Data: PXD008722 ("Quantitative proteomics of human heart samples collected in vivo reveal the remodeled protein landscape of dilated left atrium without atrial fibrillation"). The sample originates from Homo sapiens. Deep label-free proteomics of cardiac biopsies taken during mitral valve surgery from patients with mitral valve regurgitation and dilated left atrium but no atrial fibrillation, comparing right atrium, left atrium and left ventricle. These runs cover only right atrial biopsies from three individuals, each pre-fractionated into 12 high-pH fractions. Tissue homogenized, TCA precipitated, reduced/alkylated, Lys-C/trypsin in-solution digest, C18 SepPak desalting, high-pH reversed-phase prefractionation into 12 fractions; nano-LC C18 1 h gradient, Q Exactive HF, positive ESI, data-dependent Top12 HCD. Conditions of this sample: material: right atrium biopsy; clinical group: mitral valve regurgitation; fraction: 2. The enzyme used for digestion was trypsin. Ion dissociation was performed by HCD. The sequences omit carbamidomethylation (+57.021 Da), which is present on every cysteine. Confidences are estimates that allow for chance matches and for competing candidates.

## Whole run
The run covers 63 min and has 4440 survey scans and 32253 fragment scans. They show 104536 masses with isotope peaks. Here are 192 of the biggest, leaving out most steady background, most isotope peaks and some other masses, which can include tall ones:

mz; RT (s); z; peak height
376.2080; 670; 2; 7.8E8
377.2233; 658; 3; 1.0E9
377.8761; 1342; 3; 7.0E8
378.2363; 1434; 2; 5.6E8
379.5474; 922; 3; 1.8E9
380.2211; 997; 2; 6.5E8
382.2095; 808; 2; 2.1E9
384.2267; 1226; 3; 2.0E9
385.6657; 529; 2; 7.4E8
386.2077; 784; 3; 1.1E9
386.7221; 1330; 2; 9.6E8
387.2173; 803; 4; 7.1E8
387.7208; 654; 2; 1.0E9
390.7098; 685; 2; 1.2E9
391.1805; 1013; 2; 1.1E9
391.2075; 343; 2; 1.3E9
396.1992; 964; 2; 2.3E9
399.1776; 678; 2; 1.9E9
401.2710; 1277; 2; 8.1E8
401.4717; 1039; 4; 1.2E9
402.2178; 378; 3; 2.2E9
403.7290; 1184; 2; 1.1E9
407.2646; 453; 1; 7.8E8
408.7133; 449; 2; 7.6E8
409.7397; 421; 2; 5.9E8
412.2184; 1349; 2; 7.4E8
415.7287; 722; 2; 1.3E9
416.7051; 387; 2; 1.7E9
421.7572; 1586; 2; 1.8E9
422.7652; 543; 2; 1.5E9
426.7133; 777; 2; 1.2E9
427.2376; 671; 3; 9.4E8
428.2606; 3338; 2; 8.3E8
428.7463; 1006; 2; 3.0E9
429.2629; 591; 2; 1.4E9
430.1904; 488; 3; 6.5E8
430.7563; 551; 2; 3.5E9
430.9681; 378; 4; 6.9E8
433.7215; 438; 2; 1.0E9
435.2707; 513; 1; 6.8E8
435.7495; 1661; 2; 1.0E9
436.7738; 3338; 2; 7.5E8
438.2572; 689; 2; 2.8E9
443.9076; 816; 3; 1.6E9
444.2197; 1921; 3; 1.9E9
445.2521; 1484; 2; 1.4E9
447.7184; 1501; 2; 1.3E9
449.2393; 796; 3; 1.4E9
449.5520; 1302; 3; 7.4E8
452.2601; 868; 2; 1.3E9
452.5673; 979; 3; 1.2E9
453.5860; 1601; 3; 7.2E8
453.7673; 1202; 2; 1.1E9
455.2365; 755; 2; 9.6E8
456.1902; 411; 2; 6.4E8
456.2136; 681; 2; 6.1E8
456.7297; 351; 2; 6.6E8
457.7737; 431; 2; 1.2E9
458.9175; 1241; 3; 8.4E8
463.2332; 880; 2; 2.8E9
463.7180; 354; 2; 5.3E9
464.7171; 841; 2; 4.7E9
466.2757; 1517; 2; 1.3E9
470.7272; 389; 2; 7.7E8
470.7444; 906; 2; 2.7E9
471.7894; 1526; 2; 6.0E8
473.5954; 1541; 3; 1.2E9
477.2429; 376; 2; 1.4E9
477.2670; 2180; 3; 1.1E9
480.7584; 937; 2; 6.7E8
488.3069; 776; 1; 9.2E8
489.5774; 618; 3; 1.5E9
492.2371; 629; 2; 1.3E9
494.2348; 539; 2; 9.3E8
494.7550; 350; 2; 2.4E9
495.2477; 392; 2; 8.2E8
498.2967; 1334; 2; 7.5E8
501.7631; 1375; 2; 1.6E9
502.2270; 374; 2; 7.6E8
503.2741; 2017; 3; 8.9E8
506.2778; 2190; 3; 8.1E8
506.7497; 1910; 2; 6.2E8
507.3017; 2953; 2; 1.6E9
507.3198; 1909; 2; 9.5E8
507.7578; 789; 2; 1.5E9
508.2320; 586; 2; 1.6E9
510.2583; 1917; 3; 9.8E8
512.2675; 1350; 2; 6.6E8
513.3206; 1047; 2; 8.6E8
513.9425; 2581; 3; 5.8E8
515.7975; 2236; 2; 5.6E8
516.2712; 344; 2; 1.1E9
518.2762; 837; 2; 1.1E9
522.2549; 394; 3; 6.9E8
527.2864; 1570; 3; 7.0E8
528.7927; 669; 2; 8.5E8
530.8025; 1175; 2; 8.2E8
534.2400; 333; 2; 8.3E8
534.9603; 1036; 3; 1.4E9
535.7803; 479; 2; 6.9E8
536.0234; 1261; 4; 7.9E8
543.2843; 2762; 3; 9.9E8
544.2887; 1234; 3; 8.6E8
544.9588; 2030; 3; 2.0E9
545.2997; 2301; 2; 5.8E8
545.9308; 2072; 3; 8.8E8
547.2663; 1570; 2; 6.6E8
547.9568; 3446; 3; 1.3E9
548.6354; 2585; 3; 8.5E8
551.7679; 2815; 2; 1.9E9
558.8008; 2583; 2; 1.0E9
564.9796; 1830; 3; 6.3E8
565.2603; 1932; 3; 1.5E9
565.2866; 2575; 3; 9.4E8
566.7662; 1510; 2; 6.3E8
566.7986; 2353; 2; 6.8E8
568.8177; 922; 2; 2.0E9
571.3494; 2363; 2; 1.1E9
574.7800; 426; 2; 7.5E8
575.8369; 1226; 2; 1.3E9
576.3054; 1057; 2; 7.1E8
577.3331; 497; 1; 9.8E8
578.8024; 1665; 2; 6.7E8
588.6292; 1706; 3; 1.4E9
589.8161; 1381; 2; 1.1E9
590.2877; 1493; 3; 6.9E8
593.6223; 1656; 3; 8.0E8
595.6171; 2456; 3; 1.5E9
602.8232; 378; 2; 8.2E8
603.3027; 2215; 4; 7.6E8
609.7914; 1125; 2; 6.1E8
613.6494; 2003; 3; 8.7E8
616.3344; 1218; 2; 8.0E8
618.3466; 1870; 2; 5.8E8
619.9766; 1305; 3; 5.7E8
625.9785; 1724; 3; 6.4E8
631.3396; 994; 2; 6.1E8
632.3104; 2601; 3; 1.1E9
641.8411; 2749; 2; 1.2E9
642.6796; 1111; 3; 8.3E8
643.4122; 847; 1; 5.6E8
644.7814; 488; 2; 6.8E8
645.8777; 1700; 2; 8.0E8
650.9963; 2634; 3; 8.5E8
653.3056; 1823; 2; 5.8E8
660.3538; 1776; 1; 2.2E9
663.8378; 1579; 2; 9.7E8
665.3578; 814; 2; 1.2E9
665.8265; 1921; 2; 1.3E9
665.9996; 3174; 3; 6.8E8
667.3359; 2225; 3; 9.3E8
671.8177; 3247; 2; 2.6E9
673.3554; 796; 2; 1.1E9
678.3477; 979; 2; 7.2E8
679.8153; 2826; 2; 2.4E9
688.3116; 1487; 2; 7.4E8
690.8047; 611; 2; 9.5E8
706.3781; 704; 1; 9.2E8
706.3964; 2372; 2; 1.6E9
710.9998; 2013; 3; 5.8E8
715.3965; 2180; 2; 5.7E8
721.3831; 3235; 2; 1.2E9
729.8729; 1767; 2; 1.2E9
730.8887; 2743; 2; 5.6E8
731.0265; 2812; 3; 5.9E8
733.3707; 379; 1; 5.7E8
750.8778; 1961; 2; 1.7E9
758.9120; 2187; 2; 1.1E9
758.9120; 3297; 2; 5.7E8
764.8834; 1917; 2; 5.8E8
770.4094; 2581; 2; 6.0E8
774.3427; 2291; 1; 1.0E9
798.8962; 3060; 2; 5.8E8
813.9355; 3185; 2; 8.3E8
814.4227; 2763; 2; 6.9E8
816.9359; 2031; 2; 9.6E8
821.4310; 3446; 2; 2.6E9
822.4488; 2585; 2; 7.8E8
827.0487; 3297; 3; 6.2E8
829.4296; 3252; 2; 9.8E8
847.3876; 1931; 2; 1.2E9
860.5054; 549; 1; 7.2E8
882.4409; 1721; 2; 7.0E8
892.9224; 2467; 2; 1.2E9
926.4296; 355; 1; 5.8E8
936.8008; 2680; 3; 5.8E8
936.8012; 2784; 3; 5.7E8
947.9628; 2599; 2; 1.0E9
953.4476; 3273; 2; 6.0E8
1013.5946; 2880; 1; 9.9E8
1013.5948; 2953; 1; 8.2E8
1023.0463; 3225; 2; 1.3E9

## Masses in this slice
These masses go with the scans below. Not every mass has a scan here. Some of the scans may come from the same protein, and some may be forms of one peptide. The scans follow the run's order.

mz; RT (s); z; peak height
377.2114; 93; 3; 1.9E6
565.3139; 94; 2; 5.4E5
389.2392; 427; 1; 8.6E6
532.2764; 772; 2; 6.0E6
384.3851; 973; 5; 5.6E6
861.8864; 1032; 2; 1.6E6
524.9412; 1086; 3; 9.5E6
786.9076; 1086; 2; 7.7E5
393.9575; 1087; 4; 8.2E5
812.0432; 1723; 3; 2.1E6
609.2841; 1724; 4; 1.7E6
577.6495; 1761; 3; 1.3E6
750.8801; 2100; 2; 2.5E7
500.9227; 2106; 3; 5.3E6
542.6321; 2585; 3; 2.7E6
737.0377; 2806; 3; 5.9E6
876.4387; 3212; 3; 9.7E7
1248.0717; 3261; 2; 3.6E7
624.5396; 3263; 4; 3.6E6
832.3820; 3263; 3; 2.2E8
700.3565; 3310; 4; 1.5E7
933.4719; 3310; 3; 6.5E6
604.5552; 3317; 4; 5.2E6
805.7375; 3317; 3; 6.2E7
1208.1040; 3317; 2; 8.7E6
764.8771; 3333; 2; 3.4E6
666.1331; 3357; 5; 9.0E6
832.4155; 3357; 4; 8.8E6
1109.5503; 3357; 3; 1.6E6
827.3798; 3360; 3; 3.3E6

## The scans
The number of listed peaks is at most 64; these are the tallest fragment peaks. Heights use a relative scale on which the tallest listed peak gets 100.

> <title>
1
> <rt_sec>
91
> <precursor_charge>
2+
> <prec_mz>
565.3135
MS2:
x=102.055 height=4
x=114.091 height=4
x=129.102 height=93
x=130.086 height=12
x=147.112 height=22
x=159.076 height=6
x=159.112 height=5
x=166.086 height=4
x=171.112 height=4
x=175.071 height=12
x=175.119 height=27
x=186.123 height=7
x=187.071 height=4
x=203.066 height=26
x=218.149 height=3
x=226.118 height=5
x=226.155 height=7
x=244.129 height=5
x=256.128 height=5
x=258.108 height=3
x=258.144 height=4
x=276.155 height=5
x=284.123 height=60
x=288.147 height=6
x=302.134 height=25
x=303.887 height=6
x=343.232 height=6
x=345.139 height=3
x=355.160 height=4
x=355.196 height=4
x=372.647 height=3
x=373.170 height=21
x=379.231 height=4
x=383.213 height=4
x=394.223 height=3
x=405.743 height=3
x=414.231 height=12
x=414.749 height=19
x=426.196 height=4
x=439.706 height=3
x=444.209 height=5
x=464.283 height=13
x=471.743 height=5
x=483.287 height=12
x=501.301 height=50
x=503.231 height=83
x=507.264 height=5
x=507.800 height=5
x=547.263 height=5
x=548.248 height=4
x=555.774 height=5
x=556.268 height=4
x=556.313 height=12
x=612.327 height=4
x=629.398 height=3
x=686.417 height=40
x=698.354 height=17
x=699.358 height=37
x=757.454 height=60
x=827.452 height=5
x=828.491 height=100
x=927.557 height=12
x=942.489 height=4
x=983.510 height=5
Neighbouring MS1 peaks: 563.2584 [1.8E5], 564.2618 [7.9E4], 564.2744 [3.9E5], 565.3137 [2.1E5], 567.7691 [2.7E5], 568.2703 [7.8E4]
Peaks accounted for: 102.055 = imm(E), 129.102 = y1-18, 130.086 = y1-17, 147.112 = y1, 171.112 = int(VA), 175.071 = a2, 186.123 = int(GK), 203.066 = b2, 226.155 = int(KP), 258.144 = y2-18, 276.155 = y2, 284.123 = b3-18, 302.134 = b3, 355.160 = b4-18, 355.196 = int(PKE), 373.170 = b4, 379.231 = y7(2+), 405.743 = y8-18(2+), 414.749 = y8(2+), 426.196 = b5-18, 444.209 = b5, 464.283 = y9(2+), 483.287 = y4-18, 501.301 = y4, 507.800 = y10(2+), 629.398 = y5, 686.417 = y6, 757.454 = y7, 828.491 = y8, 927.557 = y9, 983.510 = b10
Hits:
1. DSVAAGKPKEK | 0.99

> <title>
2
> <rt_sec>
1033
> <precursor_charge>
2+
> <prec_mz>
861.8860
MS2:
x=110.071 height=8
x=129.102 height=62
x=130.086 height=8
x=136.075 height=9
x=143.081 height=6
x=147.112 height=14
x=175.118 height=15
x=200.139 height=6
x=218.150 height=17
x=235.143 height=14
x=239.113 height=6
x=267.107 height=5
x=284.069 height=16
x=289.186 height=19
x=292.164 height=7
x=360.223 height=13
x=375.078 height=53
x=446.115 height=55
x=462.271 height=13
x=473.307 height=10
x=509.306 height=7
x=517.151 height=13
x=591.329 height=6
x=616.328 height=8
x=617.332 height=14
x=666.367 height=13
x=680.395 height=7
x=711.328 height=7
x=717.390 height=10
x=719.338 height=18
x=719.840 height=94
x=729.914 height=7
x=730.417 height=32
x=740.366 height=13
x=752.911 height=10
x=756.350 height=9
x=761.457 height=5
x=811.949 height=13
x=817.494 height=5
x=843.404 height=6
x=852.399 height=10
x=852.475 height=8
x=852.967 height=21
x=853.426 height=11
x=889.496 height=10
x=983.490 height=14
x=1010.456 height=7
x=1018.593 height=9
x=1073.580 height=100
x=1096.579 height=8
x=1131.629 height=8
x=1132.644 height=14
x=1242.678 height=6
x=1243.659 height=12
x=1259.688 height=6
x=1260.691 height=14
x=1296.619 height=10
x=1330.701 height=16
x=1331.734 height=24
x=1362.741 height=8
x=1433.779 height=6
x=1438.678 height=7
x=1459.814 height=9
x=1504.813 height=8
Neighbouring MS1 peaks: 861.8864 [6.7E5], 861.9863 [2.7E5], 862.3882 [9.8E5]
Peaks accounted for: nothing assigned
Hits: unidentified

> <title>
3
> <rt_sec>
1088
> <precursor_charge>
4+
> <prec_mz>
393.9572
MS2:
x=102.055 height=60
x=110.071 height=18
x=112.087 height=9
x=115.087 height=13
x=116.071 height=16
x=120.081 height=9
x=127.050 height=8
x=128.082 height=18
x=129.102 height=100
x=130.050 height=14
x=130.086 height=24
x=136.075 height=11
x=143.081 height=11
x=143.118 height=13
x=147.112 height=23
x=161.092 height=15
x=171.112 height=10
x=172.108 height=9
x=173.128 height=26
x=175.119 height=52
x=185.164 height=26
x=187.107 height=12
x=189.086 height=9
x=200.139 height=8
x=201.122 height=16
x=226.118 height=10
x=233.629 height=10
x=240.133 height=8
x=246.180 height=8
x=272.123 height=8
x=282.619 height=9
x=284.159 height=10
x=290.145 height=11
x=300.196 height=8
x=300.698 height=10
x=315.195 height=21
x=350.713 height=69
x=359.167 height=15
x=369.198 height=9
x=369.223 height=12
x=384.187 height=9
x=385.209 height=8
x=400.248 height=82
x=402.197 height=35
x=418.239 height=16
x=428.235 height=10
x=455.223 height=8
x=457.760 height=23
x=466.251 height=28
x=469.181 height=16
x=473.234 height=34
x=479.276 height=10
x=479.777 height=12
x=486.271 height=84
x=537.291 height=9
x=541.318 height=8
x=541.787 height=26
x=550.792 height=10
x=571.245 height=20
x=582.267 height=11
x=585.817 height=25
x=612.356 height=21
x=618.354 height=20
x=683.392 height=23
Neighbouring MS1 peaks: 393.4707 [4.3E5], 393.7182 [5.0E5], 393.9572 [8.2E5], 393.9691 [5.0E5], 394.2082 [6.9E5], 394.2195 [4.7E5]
Peaks accounted for: 102.055 = imm(E), 112.087 = imm(R-17), 115.087 = int(AA-28), 143.081 = int(AA), 143.118 = int(VA-28), 171.112 = int(VA), 175.119 = y1, 200.139 = b2, 272.123 = int(GDV), 315.195 = y5(2+), 350.713 = y6(2+), 384.187 = b4-18, 400.248 = y7(2+), 402.197 = b4, 428.235 = y3-17, 455.223 = b5-18, 457.760 = y8(2+), 473.234 = b5, 486.271 = y9(2+), 541.318 = y4-17, 541.787 = y10-18(2+), 550.792 = y10(2+), 612.356 = y5-17, 683.392 = y6-17
Hits:
1. KASDAEGDVAALNRR | 0.99

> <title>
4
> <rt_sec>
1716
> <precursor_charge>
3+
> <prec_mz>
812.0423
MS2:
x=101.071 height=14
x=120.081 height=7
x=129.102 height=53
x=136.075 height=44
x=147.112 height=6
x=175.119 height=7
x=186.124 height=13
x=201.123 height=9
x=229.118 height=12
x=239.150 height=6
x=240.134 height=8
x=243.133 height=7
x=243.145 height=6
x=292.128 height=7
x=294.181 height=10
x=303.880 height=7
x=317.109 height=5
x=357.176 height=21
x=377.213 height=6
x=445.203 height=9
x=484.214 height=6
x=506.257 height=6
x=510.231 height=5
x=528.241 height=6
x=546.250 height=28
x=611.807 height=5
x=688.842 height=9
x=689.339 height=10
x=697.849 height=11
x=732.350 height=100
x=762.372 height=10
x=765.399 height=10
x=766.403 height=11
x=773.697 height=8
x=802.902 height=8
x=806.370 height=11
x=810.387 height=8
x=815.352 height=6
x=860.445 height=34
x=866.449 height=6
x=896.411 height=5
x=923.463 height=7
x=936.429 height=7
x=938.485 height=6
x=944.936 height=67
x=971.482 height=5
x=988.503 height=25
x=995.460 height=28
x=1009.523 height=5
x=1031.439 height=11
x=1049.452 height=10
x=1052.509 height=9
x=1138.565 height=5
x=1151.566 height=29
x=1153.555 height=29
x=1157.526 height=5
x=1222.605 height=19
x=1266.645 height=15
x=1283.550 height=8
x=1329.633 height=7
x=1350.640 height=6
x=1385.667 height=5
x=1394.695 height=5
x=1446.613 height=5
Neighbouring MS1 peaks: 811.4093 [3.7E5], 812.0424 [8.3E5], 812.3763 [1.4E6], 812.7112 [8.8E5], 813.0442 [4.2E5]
Peaks accounted for: 101.071 = imm(Q), 120.081 = imm(F), 136.075 = imm(Y), 175.119 = y1, 186.124 = int(GK), 243.145 = int(GGK), 292.128 = int(YQ), 317.109 = b4, 377.213 = y3, 445.203 = b5, 506.257 = y4, 528.241 = b6-18, 546.250 = b6, 611.807 = y10(2+), 732.350 = y6, 773.697 = y21(3+), 806.370 = parent-17(3+), 810.387 = y13(2+), 815.352 = b9, 860.445 = y7, 896.411 = y15(2+), 936.429 = y16-17(2+), 944.936 = y16(2+), 971.482 = y8-17, 988.503 = y8, 995.460 = y17(2+), 1031.439 = b11-18, 1049.452 = b11, 1151.566 = y9, 1222.605 = y10, 1283.550 = b13, 1385.667 = y11, 1446.613 = b14
Hits:
1. DSGGKTPGDFSYAYQKPEETTR | 0.99

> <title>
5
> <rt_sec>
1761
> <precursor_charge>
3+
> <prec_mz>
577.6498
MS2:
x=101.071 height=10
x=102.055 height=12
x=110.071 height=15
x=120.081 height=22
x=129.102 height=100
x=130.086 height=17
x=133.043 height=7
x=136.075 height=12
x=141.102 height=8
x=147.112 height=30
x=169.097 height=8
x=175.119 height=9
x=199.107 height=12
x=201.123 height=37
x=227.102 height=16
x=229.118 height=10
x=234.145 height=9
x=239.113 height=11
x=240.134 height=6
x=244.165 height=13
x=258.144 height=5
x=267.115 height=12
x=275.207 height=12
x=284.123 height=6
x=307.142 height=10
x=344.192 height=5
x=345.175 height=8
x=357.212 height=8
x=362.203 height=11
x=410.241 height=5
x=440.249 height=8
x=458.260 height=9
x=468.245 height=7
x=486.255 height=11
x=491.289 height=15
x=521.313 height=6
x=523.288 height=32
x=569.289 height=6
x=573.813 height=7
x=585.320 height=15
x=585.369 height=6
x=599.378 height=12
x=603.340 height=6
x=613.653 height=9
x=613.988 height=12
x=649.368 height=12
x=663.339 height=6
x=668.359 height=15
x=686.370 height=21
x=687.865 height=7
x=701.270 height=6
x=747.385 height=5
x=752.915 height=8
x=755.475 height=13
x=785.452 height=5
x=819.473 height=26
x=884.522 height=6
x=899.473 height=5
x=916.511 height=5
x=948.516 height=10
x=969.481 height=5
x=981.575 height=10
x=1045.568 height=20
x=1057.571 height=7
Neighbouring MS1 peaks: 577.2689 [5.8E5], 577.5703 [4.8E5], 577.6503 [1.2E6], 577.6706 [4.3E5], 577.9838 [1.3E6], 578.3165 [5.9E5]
Peaks accounted for: 101.071 = imm(Q), 102.055 = imm(E), 129.102 = y1-18, 130.086 = y1-17, 147.112 = y1, 201.123 = a2, 229.118 = b2, 275.207 = y2, 284.123 = int(PEG), 357.212 = b3, 410.241 = y7(2+), 458.260 = a4, 468.245 = b4-18, 486.255 = b4, 491.289 = y9-64(2+), 521.313 = y4, 523.288 = y9(2+), 573.813 = y10(2+), 585.320 = b5, 585.369 = y5-64, 649.368 = y5, 668.359 = b6-18, 686.370 = b6, 687.865 = y12(2+), 755.475 = y7-64, 819.473 = y7, 884.522 = y8-64, 948.516 = y8, 969.481 = b9, 981.575 = y9-64, 1045.568 = y9
Hits:
1. DLKEVTPEGLQM(ox)VKK | 0.99

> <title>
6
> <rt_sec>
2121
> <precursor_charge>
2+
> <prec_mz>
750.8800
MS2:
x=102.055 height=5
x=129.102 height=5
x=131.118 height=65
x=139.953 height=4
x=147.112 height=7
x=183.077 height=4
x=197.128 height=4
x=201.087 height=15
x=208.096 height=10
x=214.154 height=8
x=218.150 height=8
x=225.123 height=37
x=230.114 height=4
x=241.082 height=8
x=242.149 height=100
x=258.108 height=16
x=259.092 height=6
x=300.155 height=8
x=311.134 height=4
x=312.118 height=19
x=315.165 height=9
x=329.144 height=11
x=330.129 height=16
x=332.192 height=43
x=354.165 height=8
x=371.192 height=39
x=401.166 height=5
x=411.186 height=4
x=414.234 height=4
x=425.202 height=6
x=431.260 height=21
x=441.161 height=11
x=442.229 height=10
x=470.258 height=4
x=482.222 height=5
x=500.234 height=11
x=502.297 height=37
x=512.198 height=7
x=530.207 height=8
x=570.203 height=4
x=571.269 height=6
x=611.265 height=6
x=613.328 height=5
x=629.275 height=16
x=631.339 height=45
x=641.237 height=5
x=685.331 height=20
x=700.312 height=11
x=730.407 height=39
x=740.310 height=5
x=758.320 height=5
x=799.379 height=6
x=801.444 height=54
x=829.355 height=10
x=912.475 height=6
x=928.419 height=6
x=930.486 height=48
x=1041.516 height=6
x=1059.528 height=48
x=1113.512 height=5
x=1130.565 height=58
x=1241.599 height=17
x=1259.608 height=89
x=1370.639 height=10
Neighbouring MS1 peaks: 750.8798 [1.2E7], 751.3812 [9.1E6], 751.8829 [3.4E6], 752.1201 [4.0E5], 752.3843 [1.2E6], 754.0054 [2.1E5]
Peaks accounted for: 102.055 = imm(E), 129.102 = y1-18, 147.112 = y1, 183.077 = int(EA-18), 201.087 = int(EA), 214.154 = a2, 218.150 = y2, 225.123 = b2-17, 230.114 = int(QE-28), 241.082 = int(EE-18), 242.149 = b2, 258.108 = int(QE), 259.092 = int(EE), 300.155 = int(EAV), 311.134 = int(QEA-18), 312.118 = int(EAE-18), 315.165 = y3-17, 329.144 = int(QEA), 330.129 = int(EAE), 332.192 = y3, 354.165 = b3-17, 371.192 = b3, 401.166 = int(AEEA), 414.234 = y4-17, 425.202 = b4-17, 431.260 = y4, 442.229 = b4, 502.297 = y5, 571.269 = b5, 613.328 = y6-18, 631.339 = y6, 685.331 = y13-18(2+), 700.312 = b6, 730.407 = y7, 801.444 = y8, 912.475 = y9-18, 930.486 = y9, 1041.516 = y10-18, 1059.528 = y10, 1130.565 = y11, 1241.599 = y12-18, 1259.608 = y12, 1370.639 = y13-17
Hits:
1. LQEAEEAVEAVNAK | 0.99

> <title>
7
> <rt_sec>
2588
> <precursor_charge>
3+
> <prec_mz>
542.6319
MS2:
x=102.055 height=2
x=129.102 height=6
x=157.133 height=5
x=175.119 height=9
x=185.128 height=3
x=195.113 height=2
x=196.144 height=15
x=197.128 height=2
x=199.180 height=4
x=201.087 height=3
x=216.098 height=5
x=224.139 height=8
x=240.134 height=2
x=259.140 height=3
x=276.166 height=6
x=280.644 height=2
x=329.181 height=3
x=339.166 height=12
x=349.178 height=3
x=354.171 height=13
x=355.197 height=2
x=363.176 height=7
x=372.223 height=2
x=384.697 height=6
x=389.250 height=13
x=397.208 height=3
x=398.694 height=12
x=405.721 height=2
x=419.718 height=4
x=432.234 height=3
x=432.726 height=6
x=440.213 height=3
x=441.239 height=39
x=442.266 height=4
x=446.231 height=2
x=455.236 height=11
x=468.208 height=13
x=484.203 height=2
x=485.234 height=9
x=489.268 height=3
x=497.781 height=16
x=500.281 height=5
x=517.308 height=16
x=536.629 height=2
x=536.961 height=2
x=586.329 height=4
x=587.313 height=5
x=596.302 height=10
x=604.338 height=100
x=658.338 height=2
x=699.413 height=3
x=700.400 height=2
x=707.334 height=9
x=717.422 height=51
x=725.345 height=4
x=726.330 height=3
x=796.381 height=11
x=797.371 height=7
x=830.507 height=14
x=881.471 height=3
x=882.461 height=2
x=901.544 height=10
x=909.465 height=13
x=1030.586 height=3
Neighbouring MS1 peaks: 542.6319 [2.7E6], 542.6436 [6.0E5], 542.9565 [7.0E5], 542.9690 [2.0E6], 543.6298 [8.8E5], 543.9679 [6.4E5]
Peaks accounted for: 102.055 = imm(E), 157.133 = int(AL-28), 175.119 = y1, 185.128 = int(AL), 201.087 = int(EA), 216.098 = int(SQ), 224.139 = b2-18, 259.140 = y2-17, 276.166 = y2, 329.181 = int(KEA), 339.166 = b3, 354.171 = b6-18(2+), 363.176 = b6(2+), 372.223 = y3-17, 389.250 = y3, 398.694 = b7(2+), 440.213 = a4, 442.266 = y8-18(2+), 446.231 = b8-18(2+), 455.236 = b8(2+), 468.208 = b4, 484.203 = int(D(-h2o)EKE), 500.281 = y4-17, 517.308 = y4, 536.629 = parent-18(3+), 536.961 = parent-17(3+), 586.329 = y5-18, 587.313 = y5-17, 596.302 = b5, 604.338 = y5, 699.413 = y6-18, 700.400 = y6-17, 707.334 = b6-18, 717.422 = y6, 725.345 = b6, 796.381 = b7, 830.507 = y7, 881.471 = a8, 901.544 = y8, 909.465 = b8, 1030.586 = y9
Hits:
1. QLD(-h2o)EKEALISQLTR | 0.70
2. QLDE(-h2o)KEALISQLTR | 0.10
3. other | 0.20
Positional isomers that this scan does not fully resolve.

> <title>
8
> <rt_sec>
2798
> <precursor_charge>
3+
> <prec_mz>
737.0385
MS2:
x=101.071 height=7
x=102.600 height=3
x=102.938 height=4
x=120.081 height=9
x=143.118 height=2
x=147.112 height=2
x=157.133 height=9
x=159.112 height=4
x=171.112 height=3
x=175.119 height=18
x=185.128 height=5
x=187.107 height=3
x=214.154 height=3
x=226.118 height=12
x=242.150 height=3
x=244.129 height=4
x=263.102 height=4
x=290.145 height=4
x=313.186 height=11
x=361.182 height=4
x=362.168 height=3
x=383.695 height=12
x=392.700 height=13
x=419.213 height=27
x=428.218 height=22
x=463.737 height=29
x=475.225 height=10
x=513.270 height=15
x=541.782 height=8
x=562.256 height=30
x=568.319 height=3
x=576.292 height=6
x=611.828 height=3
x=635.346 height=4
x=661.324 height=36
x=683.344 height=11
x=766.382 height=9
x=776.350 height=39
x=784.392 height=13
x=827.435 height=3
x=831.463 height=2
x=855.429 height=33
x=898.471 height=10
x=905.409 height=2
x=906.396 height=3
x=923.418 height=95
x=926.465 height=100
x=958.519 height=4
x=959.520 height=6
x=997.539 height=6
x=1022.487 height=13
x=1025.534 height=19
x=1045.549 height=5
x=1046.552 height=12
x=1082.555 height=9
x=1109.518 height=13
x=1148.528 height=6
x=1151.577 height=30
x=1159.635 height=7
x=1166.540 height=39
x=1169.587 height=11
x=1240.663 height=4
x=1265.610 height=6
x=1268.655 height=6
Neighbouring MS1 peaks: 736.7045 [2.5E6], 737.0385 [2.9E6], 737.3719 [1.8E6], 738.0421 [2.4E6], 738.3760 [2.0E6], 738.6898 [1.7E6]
Peaks accounted for: nothing assigned
Hits: none found

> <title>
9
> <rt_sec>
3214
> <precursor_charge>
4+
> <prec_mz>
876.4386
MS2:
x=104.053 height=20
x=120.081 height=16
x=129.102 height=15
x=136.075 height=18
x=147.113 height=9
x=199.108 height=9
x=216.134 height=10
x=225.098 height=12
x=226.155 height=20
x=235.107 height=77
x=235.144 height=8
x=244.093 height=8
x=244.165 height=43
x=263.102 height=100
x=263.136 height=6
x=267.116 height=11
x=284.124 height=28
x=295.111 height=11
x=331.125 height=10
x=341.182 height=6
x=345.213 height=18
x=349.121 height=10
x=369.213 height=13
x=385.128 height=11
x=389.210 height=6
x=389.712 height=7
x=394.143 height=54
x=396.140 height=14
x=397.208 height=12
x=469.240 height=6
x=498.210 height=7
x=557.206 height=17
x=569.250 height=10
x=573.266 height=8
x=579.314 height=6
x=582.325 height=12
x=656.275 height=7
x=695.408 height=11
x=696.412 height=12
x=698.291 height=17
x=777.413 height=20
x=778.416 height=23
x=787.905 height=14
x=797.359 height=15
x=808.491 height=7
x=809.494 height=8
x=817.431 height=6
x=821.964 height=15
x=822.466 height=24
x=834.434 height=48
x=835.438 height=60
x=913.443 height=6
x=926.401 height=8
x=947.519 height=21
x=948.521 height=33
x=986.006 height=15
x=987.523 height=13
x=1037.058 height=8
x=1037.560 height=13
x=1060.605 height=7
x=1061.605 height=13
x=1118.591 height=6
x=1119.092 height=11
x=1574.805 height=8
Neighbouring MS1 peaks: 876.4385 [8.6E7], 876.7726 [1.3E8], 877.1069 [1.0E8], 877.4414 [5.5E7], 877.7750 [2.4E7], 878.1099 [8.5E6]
Peaks accounted for: nothing assigned
Hits: unknown
Seems to contain ions of: DFMYVSQDPKDQLLLGPTYATPK/3 at m/z 876.44, with 147.113 = y1, 244.165 = y2, 263.102 = b2, 345.213 = y3, 394.143 = b3, 557.206 = b4, 579.314 = y5, 656.275 = b5, 777.413 = y7, 834.434 = y8, 947.519 = y9, 1060.605 = y10

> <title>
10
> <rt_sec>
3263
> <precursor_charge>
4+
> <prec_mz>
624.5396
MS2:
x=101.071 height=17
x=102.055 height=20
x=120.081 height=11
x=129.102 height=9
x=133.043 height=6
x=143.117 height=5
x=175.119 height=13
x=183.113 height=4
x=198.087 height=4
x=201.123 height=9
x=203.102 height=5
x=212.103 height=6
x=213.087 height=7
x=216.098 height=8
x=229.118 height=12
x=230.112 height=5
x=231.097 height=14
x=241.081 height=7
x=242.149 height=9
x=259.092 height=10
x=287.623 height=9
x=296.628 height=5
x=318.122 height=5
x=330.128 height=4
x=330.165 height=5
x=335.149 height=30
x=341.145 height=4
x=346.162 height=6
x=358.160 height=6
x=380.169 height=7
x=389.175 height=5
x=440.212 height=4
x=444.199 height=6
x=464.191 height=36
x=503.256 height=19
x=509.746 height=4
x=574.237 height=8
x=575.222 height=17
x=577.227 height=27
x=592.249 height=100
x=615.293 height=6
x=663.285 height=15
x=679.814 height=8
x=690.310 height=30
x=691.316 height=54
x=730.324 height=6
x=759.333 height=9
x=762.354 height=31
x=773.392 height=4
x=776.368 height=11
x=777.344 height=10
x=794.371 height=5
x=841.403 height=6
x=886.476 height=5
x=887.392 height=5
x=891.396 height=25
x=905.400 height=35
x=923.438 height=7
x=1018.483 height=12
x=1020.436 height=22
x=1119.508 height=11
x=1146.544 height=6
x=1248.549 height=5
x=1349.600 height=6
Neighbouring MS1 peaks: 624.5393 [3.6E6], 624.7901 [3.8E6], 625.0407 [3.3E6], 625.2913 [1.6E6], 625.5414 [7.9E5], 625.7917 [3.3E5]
Peaks accounted for: 101.071 = imm(Q), 102.055 = imm(E), 133.043 = imm(C(cam)), 175.119 = y1, 183.113 = int(LS-18), 198.087 = int(SQ-18), 201.123 = int(LS), 203.102 = int(TE-28), 212.103 = int(QT-18), 213.087 = int(TE-18), 216.098 = int(SQ), 230.112 = int(QT), 231.097 = int(TE), 241.081 = int(EE-18), 242.149 = int(QL), 259.092 = int(EE), 287.623 = y4-18(2+), 296.628 = y4(2+), 318.122 = y2-17, 330.128 = int(EEA), 330.165 = int(TEV), 335.149 = y2, 346.162 = y5(2+), 358.160 = int(EVE), 380.169 = b7-18(2+), 389.175 = b7(2+), 464.191 = y3, 509.746 = b9(2+), 574.237 = y4-18, 575.222 = y4-17, 577.227 = b5, 592.249 = y4, 615.293 = b11-18(2+), 679.814 = b12-18(2+), 690.310 = b6, 691.316 = y5, 730.324 = y12-18(2+), 759.333 = b7-18, 762.354 = y6, 777.344 = b7, 841.403 = b8-64, 887.392 = b8-18, 891.396 = y7, 905.400 = b8, 1018.483 = b9, 1020.436 = y8, 1119.508 = y9, 1146.544 = b10, 1248.549 = y10, 1349.600 = y11
Hits:
1. KM(ox)DADLSQLQTEVEEAVQECR | 0.99
Probably co-isolated: EVGTPHGIILDSVDAAFICPGSSR/4 at m/z 625.31, with 229.118 = b2, 503.256 = y5, 663.285 = y6, 776.368 = y7, 923.438 = y8

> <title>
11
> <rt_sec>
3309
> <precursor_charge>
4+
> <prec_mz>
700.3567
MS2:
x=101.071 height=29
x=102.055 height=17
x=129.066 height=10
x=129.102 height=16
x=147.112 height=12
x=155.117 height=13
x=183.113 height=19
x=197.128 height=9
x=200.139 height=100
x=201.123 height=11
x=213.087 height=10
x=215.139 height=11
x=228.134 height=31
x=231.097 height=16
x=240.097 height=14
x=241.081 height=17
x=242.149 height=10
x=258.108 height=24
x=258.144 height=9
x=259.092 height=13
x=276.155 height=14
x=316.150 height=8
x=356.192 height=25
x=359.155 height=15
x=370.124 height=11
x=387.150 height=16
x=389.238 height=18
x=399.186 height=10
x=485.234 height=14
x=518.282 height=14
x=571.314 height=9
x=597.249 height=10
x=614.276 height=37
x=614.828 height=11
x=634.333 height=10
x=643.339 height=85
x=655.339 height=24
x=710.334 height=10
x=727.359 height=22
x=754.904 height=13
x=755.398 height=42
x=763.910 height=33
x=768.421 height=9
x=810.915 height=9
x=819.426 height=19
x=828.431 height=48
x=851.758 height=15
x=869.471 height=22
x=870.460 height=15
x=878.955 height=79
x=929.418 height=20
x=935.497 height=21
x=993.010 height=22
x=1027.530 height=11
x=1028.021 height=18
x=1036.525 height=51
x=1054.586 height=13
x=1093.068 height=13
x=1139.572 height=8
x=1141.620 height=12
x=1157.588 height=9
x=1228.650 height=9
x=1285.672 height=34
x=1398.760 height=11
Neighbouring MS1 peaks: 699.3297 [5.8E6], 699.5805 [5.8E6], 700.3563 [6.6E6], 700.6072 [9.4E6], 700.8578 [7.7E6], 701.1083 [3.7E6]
Peaks accounted for: 101.071 = imm(Q), 102.055 = imm(E), 129.102 = y1-18, 147.112 = y1, 183.113 = int(IS-18), 197.128 = int(LT-18), 200.139 = a2, 201.123 = int(IS), 213.087 = int(TE-18), 215.139 = int(LT), 228.134 = b2, 231.097 = int(TE), 240.097 = int(QE-18), 241.081 = int(EE-18), 242.149 = int(LQ), 258.108 = int(QE), 258.144 = y2-18, 259.092 = int(EE), 276.155 = y2, 316.150 = int(ISD), 356.192 = b3, 359.155 = int(TEQ), 387.150 = int(QEE), 389.238 = y3, 485.234 = b4, 518.282 = y4, 571.314 = y10(2+), 597.249 = b5-17, 614.276 = b5, 614.828 = y11(2+), 634.333 = y12-18(2+), 643.339 = y12(2+), 655.339 = y5, 710.334 = b6-17, 727.359 = b6, 754.904 = y14-18(2+), 755.398 = y14-17(2+), 763.910 = y14(2+), 768.421 = y6, 819.426 = y15-18(2+), 828.431 = y15(2+), 869.471 = y7, 878.955 = y16(2+), 929.418 = b8, 935.497 = y17(2+), 993.010 = y18(2+), 1027.530 = y19-18(2+), 1028.021 = y19-17(2+), 1036.525 = y19(2+), 1054.586 = y9, 1093.068 = y20(2+), 1141.620 = y10, 1157.588 = y21(2+), 1228.650 = y11, 1285.672 = y12, 1398.760 = y13
Hits:
1. NLQEEISDLTEQLGSSGKTIHELEK | 0.99

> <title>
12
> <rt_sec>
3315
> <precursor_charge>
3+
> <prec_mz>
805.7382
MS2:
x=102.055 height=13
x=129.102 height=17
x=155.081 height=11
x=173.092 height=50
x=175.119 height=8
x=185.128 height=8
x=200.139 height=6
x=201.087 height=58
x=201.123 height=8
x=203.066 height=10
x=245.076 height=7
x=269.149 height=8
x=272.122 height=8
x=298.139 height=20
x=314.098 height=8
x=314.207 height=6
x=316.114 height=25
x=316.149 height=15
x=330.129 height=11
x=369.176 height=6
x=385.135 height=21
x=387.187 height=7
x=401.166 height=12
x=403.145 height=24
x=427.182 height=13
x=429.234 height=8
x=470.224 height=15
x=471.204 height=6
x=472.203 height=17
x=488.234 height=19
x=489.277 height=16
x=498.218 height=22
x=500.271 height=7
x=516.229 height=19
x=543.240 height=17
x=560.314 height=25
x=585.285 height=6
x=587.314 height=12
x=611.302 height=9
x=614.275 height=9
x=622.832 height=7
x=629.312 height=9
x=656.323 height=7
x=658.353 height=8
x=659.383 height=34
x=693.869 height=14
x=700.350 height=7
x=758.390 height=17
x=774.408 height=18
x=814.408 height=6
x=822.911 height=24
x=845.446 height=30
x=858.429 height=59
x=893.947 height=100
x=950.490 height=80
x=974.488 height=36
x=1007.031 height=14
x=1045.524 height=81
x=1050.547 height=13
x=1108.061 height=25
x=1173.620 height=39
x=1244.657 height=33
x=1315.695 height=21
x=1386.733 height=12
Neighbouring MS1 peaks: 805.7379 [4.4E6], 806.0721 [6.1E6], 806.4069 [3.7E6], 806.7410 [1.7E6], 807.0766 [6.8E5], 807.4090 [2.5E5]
Peaks accounted for: 102.055 = imm(E), 173.092 = a2, 175.119 = y1, 185.128 = int(LA), 200.139 = int(AK), 201.087 = b2, 201.123 = int(SL), 203.066 = int(DS), 245.076 = int(ED), 272.122 = int(AAE), 298.139 = int(DSL-18), 314.207 = int(SLL), 316.114 = b3, 316.149 = int(DSL), 330.129 = int(AEE), 385.135 = b4-18, 401.166 = int(AAEE), 403.145 = b4, 429.234 = int(DSLL), 488.234 = a5, 489.277 = y4, 498.218 = b5-18, 516.229 = b5, 560.314 = y5, 587.314 = y11(2+), 611.302 = b6-18, 622.832 = y12(2+), 629.312 = b6, 658.353 = y13(2+), 659.383 = y6, 693.869 = y14(2+), 700.350 = b7, 758.390 = y15(2+), 774.408 = y7, 822.911 = y16(2+), 845.446 = y8, 858.429 = y17(2+), 893.947 = y18(2+), 950.490 = y19(2+), 974.488 = y9, 1007.031 = y20(2+), 1045.524 = y10, 1050.547 = y21(2+), 1108.061 = y22(2+), 1173.620 = y11, 1244.657 = y12, 1315.695 = y13, 1386.733 = y14
Hits:
1. AEDSLLAAEEAAAKAEADVASLNR | 0.99

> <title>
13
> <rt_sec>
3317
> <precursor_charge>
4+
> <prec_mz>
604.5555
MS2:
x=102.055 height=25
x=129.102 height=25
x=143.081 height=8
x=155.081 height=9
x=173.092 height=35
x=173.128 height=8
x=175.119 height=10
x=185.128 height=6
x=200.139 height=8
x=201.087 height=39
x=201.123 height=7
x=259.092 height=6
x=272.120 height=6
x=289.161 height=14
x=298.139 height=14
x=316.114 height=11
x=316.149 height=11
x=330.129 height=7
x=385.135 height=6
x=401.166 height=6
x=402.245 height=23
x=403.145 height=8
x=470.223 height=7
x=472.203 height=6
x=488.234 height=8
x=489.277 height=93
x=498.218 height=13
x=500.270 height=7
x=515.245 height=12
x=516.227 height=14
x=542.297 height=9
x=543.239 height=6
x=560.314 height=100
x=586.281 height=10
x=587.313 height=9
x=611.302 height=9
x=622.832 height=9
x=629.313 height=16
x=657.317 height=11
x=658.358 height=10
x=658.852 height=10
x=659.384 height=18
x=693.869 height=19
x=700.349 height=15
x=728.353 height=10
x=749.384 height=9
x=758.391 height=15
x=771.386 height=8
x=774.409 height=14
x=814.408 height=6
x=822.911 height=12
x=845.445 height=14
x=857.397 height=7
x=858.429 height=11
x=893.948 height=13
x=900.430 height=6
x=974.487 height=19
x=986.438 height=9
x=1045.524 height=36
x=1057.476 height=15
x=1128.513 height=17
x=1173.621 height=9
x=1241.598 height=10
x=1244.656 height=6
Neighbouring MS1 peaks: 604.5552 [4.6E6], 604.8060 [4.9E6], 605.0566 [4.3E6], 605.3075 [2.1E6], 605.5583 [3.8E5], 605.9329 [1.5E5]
Same neutral mass as scan 12, in a different charge state and at about the same time. Shared peaks include that scan's y11(2+), y12, y12(2+), y14(2+), y15(2+), y16(2+), y17(2+) and y18(2+).
Peaks accounted for: 102.055 = imm(E), 143.081 = int(AA), 173.092 = a2, 173.128 = int(SL-28), 175.119 = y1, 185.128 = int(LA), 200.139 = int(AK), 201.087 = b2, 201.123 = int(SL), 259.092 = int(EE), 289.161 = y2, 298.139 = int(DSL-18), 316.114 = b3, 316.149 = int(DSL), 330.129 = int(AEE), 385.135 = b4-18, 401.166 = int(AAEE), 402.245 = y3, 403.145 = b4, 488.234 = a5, 489.277 = y4, 498.218 = b5-18, 516.227 = b5, 560.314 = y5, 587.313 = y11(2+), 611.302 = b6-18, 622.832 = y12(2+), 629.313 = b6, 659.384 = y6, 693.869 = y14(2+), 700.349 = b7, 749.384 = y15-18(2+), 758.391 = y15(2+), 771.386 = b8, 774.409 = y7, 822.911 = y16(2+), 845.445 = y8, 858.429 = y17(2+), 893.948 = y18(2+), 900.430 = b9, 974.487 = y9, 1045.524 = y10, 1173.621 = y11, 1244.656 = y12
Hits:
1. AEDSLLAAEEAAAKAEADVASLNR | 0.99

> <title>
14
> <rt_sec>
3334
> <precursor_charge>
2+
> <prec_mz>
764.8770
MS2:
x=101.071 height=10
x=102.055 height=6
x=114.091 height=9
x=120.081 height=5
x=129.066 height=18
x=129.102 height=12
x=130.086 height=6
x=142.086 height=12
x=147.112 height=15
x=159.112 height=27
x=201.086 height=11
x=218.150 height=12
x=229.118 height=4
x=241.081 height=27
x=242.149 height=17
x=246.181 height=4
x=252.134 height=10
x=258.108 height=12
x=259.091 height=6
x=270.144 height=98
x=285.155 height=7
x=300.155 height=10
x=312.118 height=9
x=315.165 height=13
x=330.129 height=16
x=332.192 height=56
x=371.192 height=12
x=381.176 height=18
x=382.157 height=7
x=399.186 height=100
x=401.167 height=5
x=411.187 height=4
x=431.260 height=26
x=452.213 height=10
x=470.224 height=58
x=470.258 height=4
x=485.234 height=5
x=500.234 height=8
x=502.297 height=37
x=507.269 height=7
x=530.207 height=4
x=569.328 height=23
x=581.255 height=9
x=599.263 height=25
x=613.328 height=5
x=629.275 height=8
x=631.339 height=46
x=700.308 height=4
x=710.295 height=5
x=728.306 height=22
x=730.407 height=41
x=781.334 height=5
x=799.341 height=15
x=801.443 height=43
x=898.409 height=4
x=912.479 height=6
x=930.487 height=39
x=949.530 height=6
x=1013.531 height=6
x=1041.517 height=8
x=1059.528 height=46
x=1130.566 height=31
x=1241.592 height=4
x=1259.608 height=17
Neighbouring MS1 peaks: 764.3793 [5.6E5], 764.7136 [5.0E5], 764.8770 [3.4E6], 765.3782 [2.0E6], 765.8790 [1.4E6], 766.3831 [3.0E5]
Compared with scan 6, this peptide measures about 27.99 Da heavier. Recurring here: scan 6's y5, y6, y7, y8, y9, y10, y11 and y12. Moved by the same mass: that scan's b2 to 270.144, b3 to 399.186, b4 to 470.224, b5 to 599.263, b6 to 728.306.
Peaks accounted for: 101.071 = imm(Q), 102.055 = imm(E), 114.091 = a1, 129.102 = y1-18, 130.086 = y1-17, 142.086 = b1, 147.112 = y1, 201.086 = int(EA), 218.150 = y2, 229.118 = int(VE), 241.081 = int(EE-18), 242.149 = a2, 252.134 = b2-18, 258.108 = int(QE), 259.091 = int(EE), 270.144 = b2, 285.155 = int(AVN), 300.155 = int(EAV), 312.118 = int(EAE-18), 315.165 = y3-17, 330.129 = int(EAE), 332.192 = y3, 371.192 = a3, 381.176 = b3-18, 382.157 = b3-17, 399.186 = b3, 401.167 = int(AEEA), 431.260 = y4, 452.213 = b4-18, 470.224 = b4, 502.297 = y5, 581.255 = b5-18, 599.263 = b5, 613.328 = y6-18, 631.339 = y6, 700.308 = a6, 710.295 = b6-18, 728.306 = b6, 730.407 = y7, 781.334 = b7-18, 799.341 = b7, 801.443 = y8, 898.409 = b8, 912.479 = y9-18, 930.487 = y9, 1041.517 = y10-18, 1059.528 = y10, 1130.566 = y11, 1241.592 = y12-18, 1259.608 = y12
Hits:
1. (fo)-LQEAEEAVEAVNAK | 0.80
2. other | 0.20

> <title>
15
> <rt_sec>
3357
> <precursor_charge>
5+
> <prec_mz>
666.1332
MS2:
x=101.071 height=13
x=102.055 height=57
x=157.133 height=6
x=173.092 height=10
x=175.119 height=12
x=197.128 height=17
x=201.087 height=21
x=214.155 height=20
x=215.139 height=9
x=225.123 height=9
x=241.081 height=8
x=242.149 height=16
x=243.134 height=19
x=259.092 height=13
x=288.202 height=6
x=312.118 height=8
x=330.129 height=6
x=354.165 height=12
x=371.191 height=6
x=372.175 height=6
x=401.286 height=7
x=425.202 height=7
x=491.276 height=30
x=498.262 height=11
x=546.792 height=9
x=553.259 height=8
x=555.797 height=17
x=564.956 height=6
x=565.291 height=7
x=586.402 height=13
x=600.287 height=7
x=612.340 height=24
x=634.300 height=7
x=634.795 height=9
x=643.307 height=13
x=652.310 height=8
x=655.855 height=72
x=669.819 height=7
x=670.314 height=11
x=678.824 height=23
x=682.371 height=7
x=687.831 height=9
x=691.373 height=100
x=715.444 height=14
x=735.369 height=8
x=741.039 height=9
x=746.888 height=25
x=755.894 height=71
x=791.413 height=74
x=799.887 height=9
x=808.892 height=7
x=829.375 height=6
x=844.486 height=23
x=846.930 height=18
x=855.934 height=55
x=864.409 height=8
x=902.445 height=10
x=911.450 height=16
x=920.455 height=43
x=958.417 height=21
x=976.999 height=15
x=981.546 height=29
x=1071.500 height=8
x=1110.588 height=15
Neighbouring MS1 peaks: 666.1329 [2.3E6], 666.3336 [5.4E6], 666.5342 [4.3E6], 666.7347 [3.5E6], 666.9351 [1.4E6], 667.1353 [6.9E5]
Peaks accounted for: 101.071 = a1, 102.055 = imm(E), 173.092 = int(EA-28), 175.119 = y1, 201.087 = int(EA), 214.155 = a2, 215.139 = int(LE-28), 225.123 = b2-17, 241.081 = int(EE-18), 242.149 = b2, 243.134 = int(LE), 259.092 = int(EE), 288.202 = y2, 312.118 = int(EAE-18), 330.129 = int(EAE), 354.165 = b3-17, 371.191 = b3, 372.175 = int(LEE), 401.286 = y3, 425.202 = b4-17, 491.276 = y8(2+), 546.792 = y9-18(2+), 553.259 = b5-18, 555.797 = y9(2+), 586.402 = y5, 600.287 = b10-17(2+), 612.340 = y10(2+), 643.307 = b11-18(2+), 652.310 = b11(2+), 655.855 = y11(2+), 678.824 = b12-18(2+), 682.371 = y12-18(2+), 687.831 = b12(2+), 691.373 = y12(2+), 715.444 = y6, 735.369 = b13-18(2+), 746.888 = y13-18(2+), 755.894 = y13(2+), 791.413 = y14(2+), 799.887 = b14-18(2+), 808.892 = b14(2+), 829.375 = b7-17, 844.486 = y7, 846.930 = y15-18(2+), 855.934 = y15(2+), 864.409 = b15-18(2+), 911.450 = y16-18(2+), 920.455 = y16(2+), 958.417 = b8-17, 976.999 = y17(2+), 981.546 = y8, 1071.500 = b9-17, 1110.588 = y9
Hits:
1. QLEAEKM(ox)ELQSALEEAEASLEHEEGKILR | 0.99

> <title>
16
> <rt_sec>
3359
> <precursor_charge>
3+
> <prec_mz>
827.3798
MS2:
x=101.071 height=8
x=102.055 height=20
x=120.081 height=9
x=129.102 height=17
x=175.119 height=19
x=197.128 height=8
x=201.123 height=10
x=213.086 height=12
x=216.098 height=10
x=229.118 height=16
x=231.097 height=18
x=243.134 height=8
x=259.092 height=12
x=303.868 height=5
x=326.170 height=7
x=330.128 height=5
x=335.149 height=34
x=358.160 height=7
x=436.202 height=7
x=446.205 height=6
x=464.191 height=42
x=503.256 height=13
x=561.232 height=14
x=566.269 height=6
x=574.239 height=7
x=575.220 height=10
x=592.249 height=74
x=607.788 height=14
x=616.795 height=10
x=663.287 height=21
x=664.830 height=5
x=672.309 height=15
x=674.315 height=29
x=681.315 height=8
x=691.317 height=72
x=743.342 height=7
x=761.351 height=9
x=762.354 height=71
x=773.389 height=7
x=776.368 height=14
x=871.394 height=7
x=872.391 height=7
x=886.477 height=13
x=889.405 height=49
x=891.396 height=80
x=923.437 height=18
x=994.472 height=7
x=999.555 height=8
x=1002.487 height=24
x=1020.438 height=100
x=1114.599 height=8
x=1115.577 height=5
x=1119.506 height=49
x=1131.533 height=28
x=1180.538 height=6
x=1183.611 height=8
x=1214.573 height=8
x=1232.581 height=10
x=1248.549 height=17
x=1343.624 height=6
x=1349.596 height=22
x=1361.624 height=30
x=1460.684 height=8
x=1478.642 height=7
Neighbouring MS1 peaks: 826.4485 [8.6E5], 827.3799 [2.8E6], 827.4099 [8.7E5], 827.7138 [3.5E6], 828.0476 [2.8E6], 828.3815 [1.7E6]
Against scan 10, the neutral mass is about 15.01 Da lighter. Shared peaks include that scan's y4, y5, y6, y7, y8, y9, y10 and y11. Shifted by that mass: that scan's b10 to 1131.533.
Peaks accounted for: 101.071 = imm(Q), 102.055 = imm(E), 175.119 = y1, 201.123 = int(LS), 213.086 = int(Q(deam)T-18), 216.098 = int(SQ), 229.118 = int(DL), 231.097 = int(Q(deam)T), 243.134 = int(LQ(deam)), 259.092 = int(EE), 330.128 = int(EEA), 335.149 = y2, 358.160 = int(EVE), 436.202 = b8-18(2+), 446.205 = b4, 464.191 = y3, 561.232 = b5, 566.269 = b10(2+), 574.239 = y4-18, 575.220 = y4-17, 592.249 = y4, 607.788 = b11-18(2+), 616.795 = b11(2+), 672.309 = b12-18(2+), 674.315 = b6, 681.315 = b12(2+), 691.317 = y5, 743.342 = b7-18, 761.351 = b7, 762.354 = y6, 871.394 = b8-18, 872.391 = b8-18 13C, 889.405 = b8, 891.396 = y7, 1002.487 = b9, 1020.438 = y8, 1119.506 = y9, 1131.533 = b10, 1214.573 = b11-18, 1232.581 = b11, 1248.549 = y10, 1349.596 = y11, 1361.624 = b12, 1460.684 = b13, 1478.642 = y12
Hits:
1. KMDADLSQLQ(deam)TEVEEAVQECR | 0.99

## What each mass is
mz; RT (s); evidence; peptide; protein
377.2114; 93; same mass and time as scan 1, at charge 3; DSVAAGKPKEK; MAP1B
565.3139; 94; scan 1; DSVAAGKPKEK; MAP1B
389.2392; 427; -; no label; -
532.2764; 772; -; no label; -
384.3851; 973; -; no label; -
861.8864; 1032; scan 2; no label; -
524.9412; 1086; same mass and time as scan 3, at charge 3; KASDAEGDVAALNRR; a variant or close relative of TPM1
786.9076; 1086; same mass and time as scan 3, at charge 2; KASDAEGDVAALNRR; a variant or close relative of TPM1
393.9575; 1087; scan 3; KASDAEGDVAALNRR; a variant or close relative of TPM1
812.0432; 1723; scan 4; DSGGKTPGDFSYAYQKPEETTR; MAP1B
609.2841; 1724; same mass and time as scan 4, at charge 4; DSGGKTPGDFSYAYQKPEETTR; MAP1B
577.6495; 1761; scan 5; DLKEVTPEGLQM(ox)VKK; PAICS
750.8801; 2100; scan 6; LQEAEEAVEAVNAK; MYH7
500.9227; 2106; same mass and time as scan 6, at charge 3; LQEAEEAVEAVNAK; MYH7
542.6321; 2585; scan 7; QLD(-h2o)EKEALISQLTR (uncertain); MYH7, if the peptide is right
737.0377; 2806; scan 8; no label; -
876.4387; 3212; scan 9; no label; -
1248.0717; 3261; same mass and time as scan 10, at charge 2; KM(ox)DADLSQLQTEVEEAVQECR; MYH7
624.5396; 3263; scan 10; KM(ox)DADLSQLQTEVEEAVQECR; MYH7
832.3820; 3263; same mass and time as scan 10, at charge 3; KM(ox)DADLSQLQTEVEEAVQECR; MYH7
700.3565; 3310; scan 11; NLQEEISDLTEQLGSSGKTIHELEK; MYH7
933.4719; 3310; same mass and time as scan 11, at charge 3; NLQEEISDLTEQLGSSGKTIHELEK; MYH7
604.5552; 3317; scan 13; AEDSLLAAEEAAAKAEADVASLNR; a variant or close relative of TPM1
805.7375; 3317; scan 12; AEDSLLAAEEAAAKAEADVASLNR; a variant or close relative of TPM1
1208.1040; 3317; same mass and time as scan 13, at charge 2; AEDSLLAAEEAAAKAEADVASLNR; a variant or close relative of TPM1
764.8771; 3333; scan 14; (fo)-LQEAEEAVEAVNAK (uncertain); MYH7, if the peptide is right
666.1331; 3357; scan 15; QLEAEKM(ox)ELQSALEEAEASLEHEEGKILR; MYH7
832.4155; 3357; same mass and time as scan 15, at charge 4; QLEAEKM(ox)ELQSALEEAEASLEHEEGKILR; MYH7
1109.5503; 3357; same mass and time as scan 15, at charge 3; QLEAEKM(ox)ELQSALEEAEASLEHEEGKILR; MYH7
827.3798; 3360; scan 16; KMDADLSQLQ(deam)TEVEEAVQECR; MYH7

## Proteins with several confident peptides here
- Scans 1 and 4: 2 peptides of Microtubule-associated protein 1B (MAP1B, P46821). These scans cover residues 769-779 and 1859-1880 of its 2468 residues.
- Scans 3, 12 and 13: 2 peptides of Tropomyosin alpha-1 chain (TPM1, P09493) or of its close relatives.
- Scans 6, 10, 11, 15 and 16: 4 peptides of Myosin-7 (MYH7, P12883). These scans cover residues 1397-1410, 1504-1528, 1532-1560 and 1729-1749 of its 1935 residues. Scans 7 and 14 may belong here too.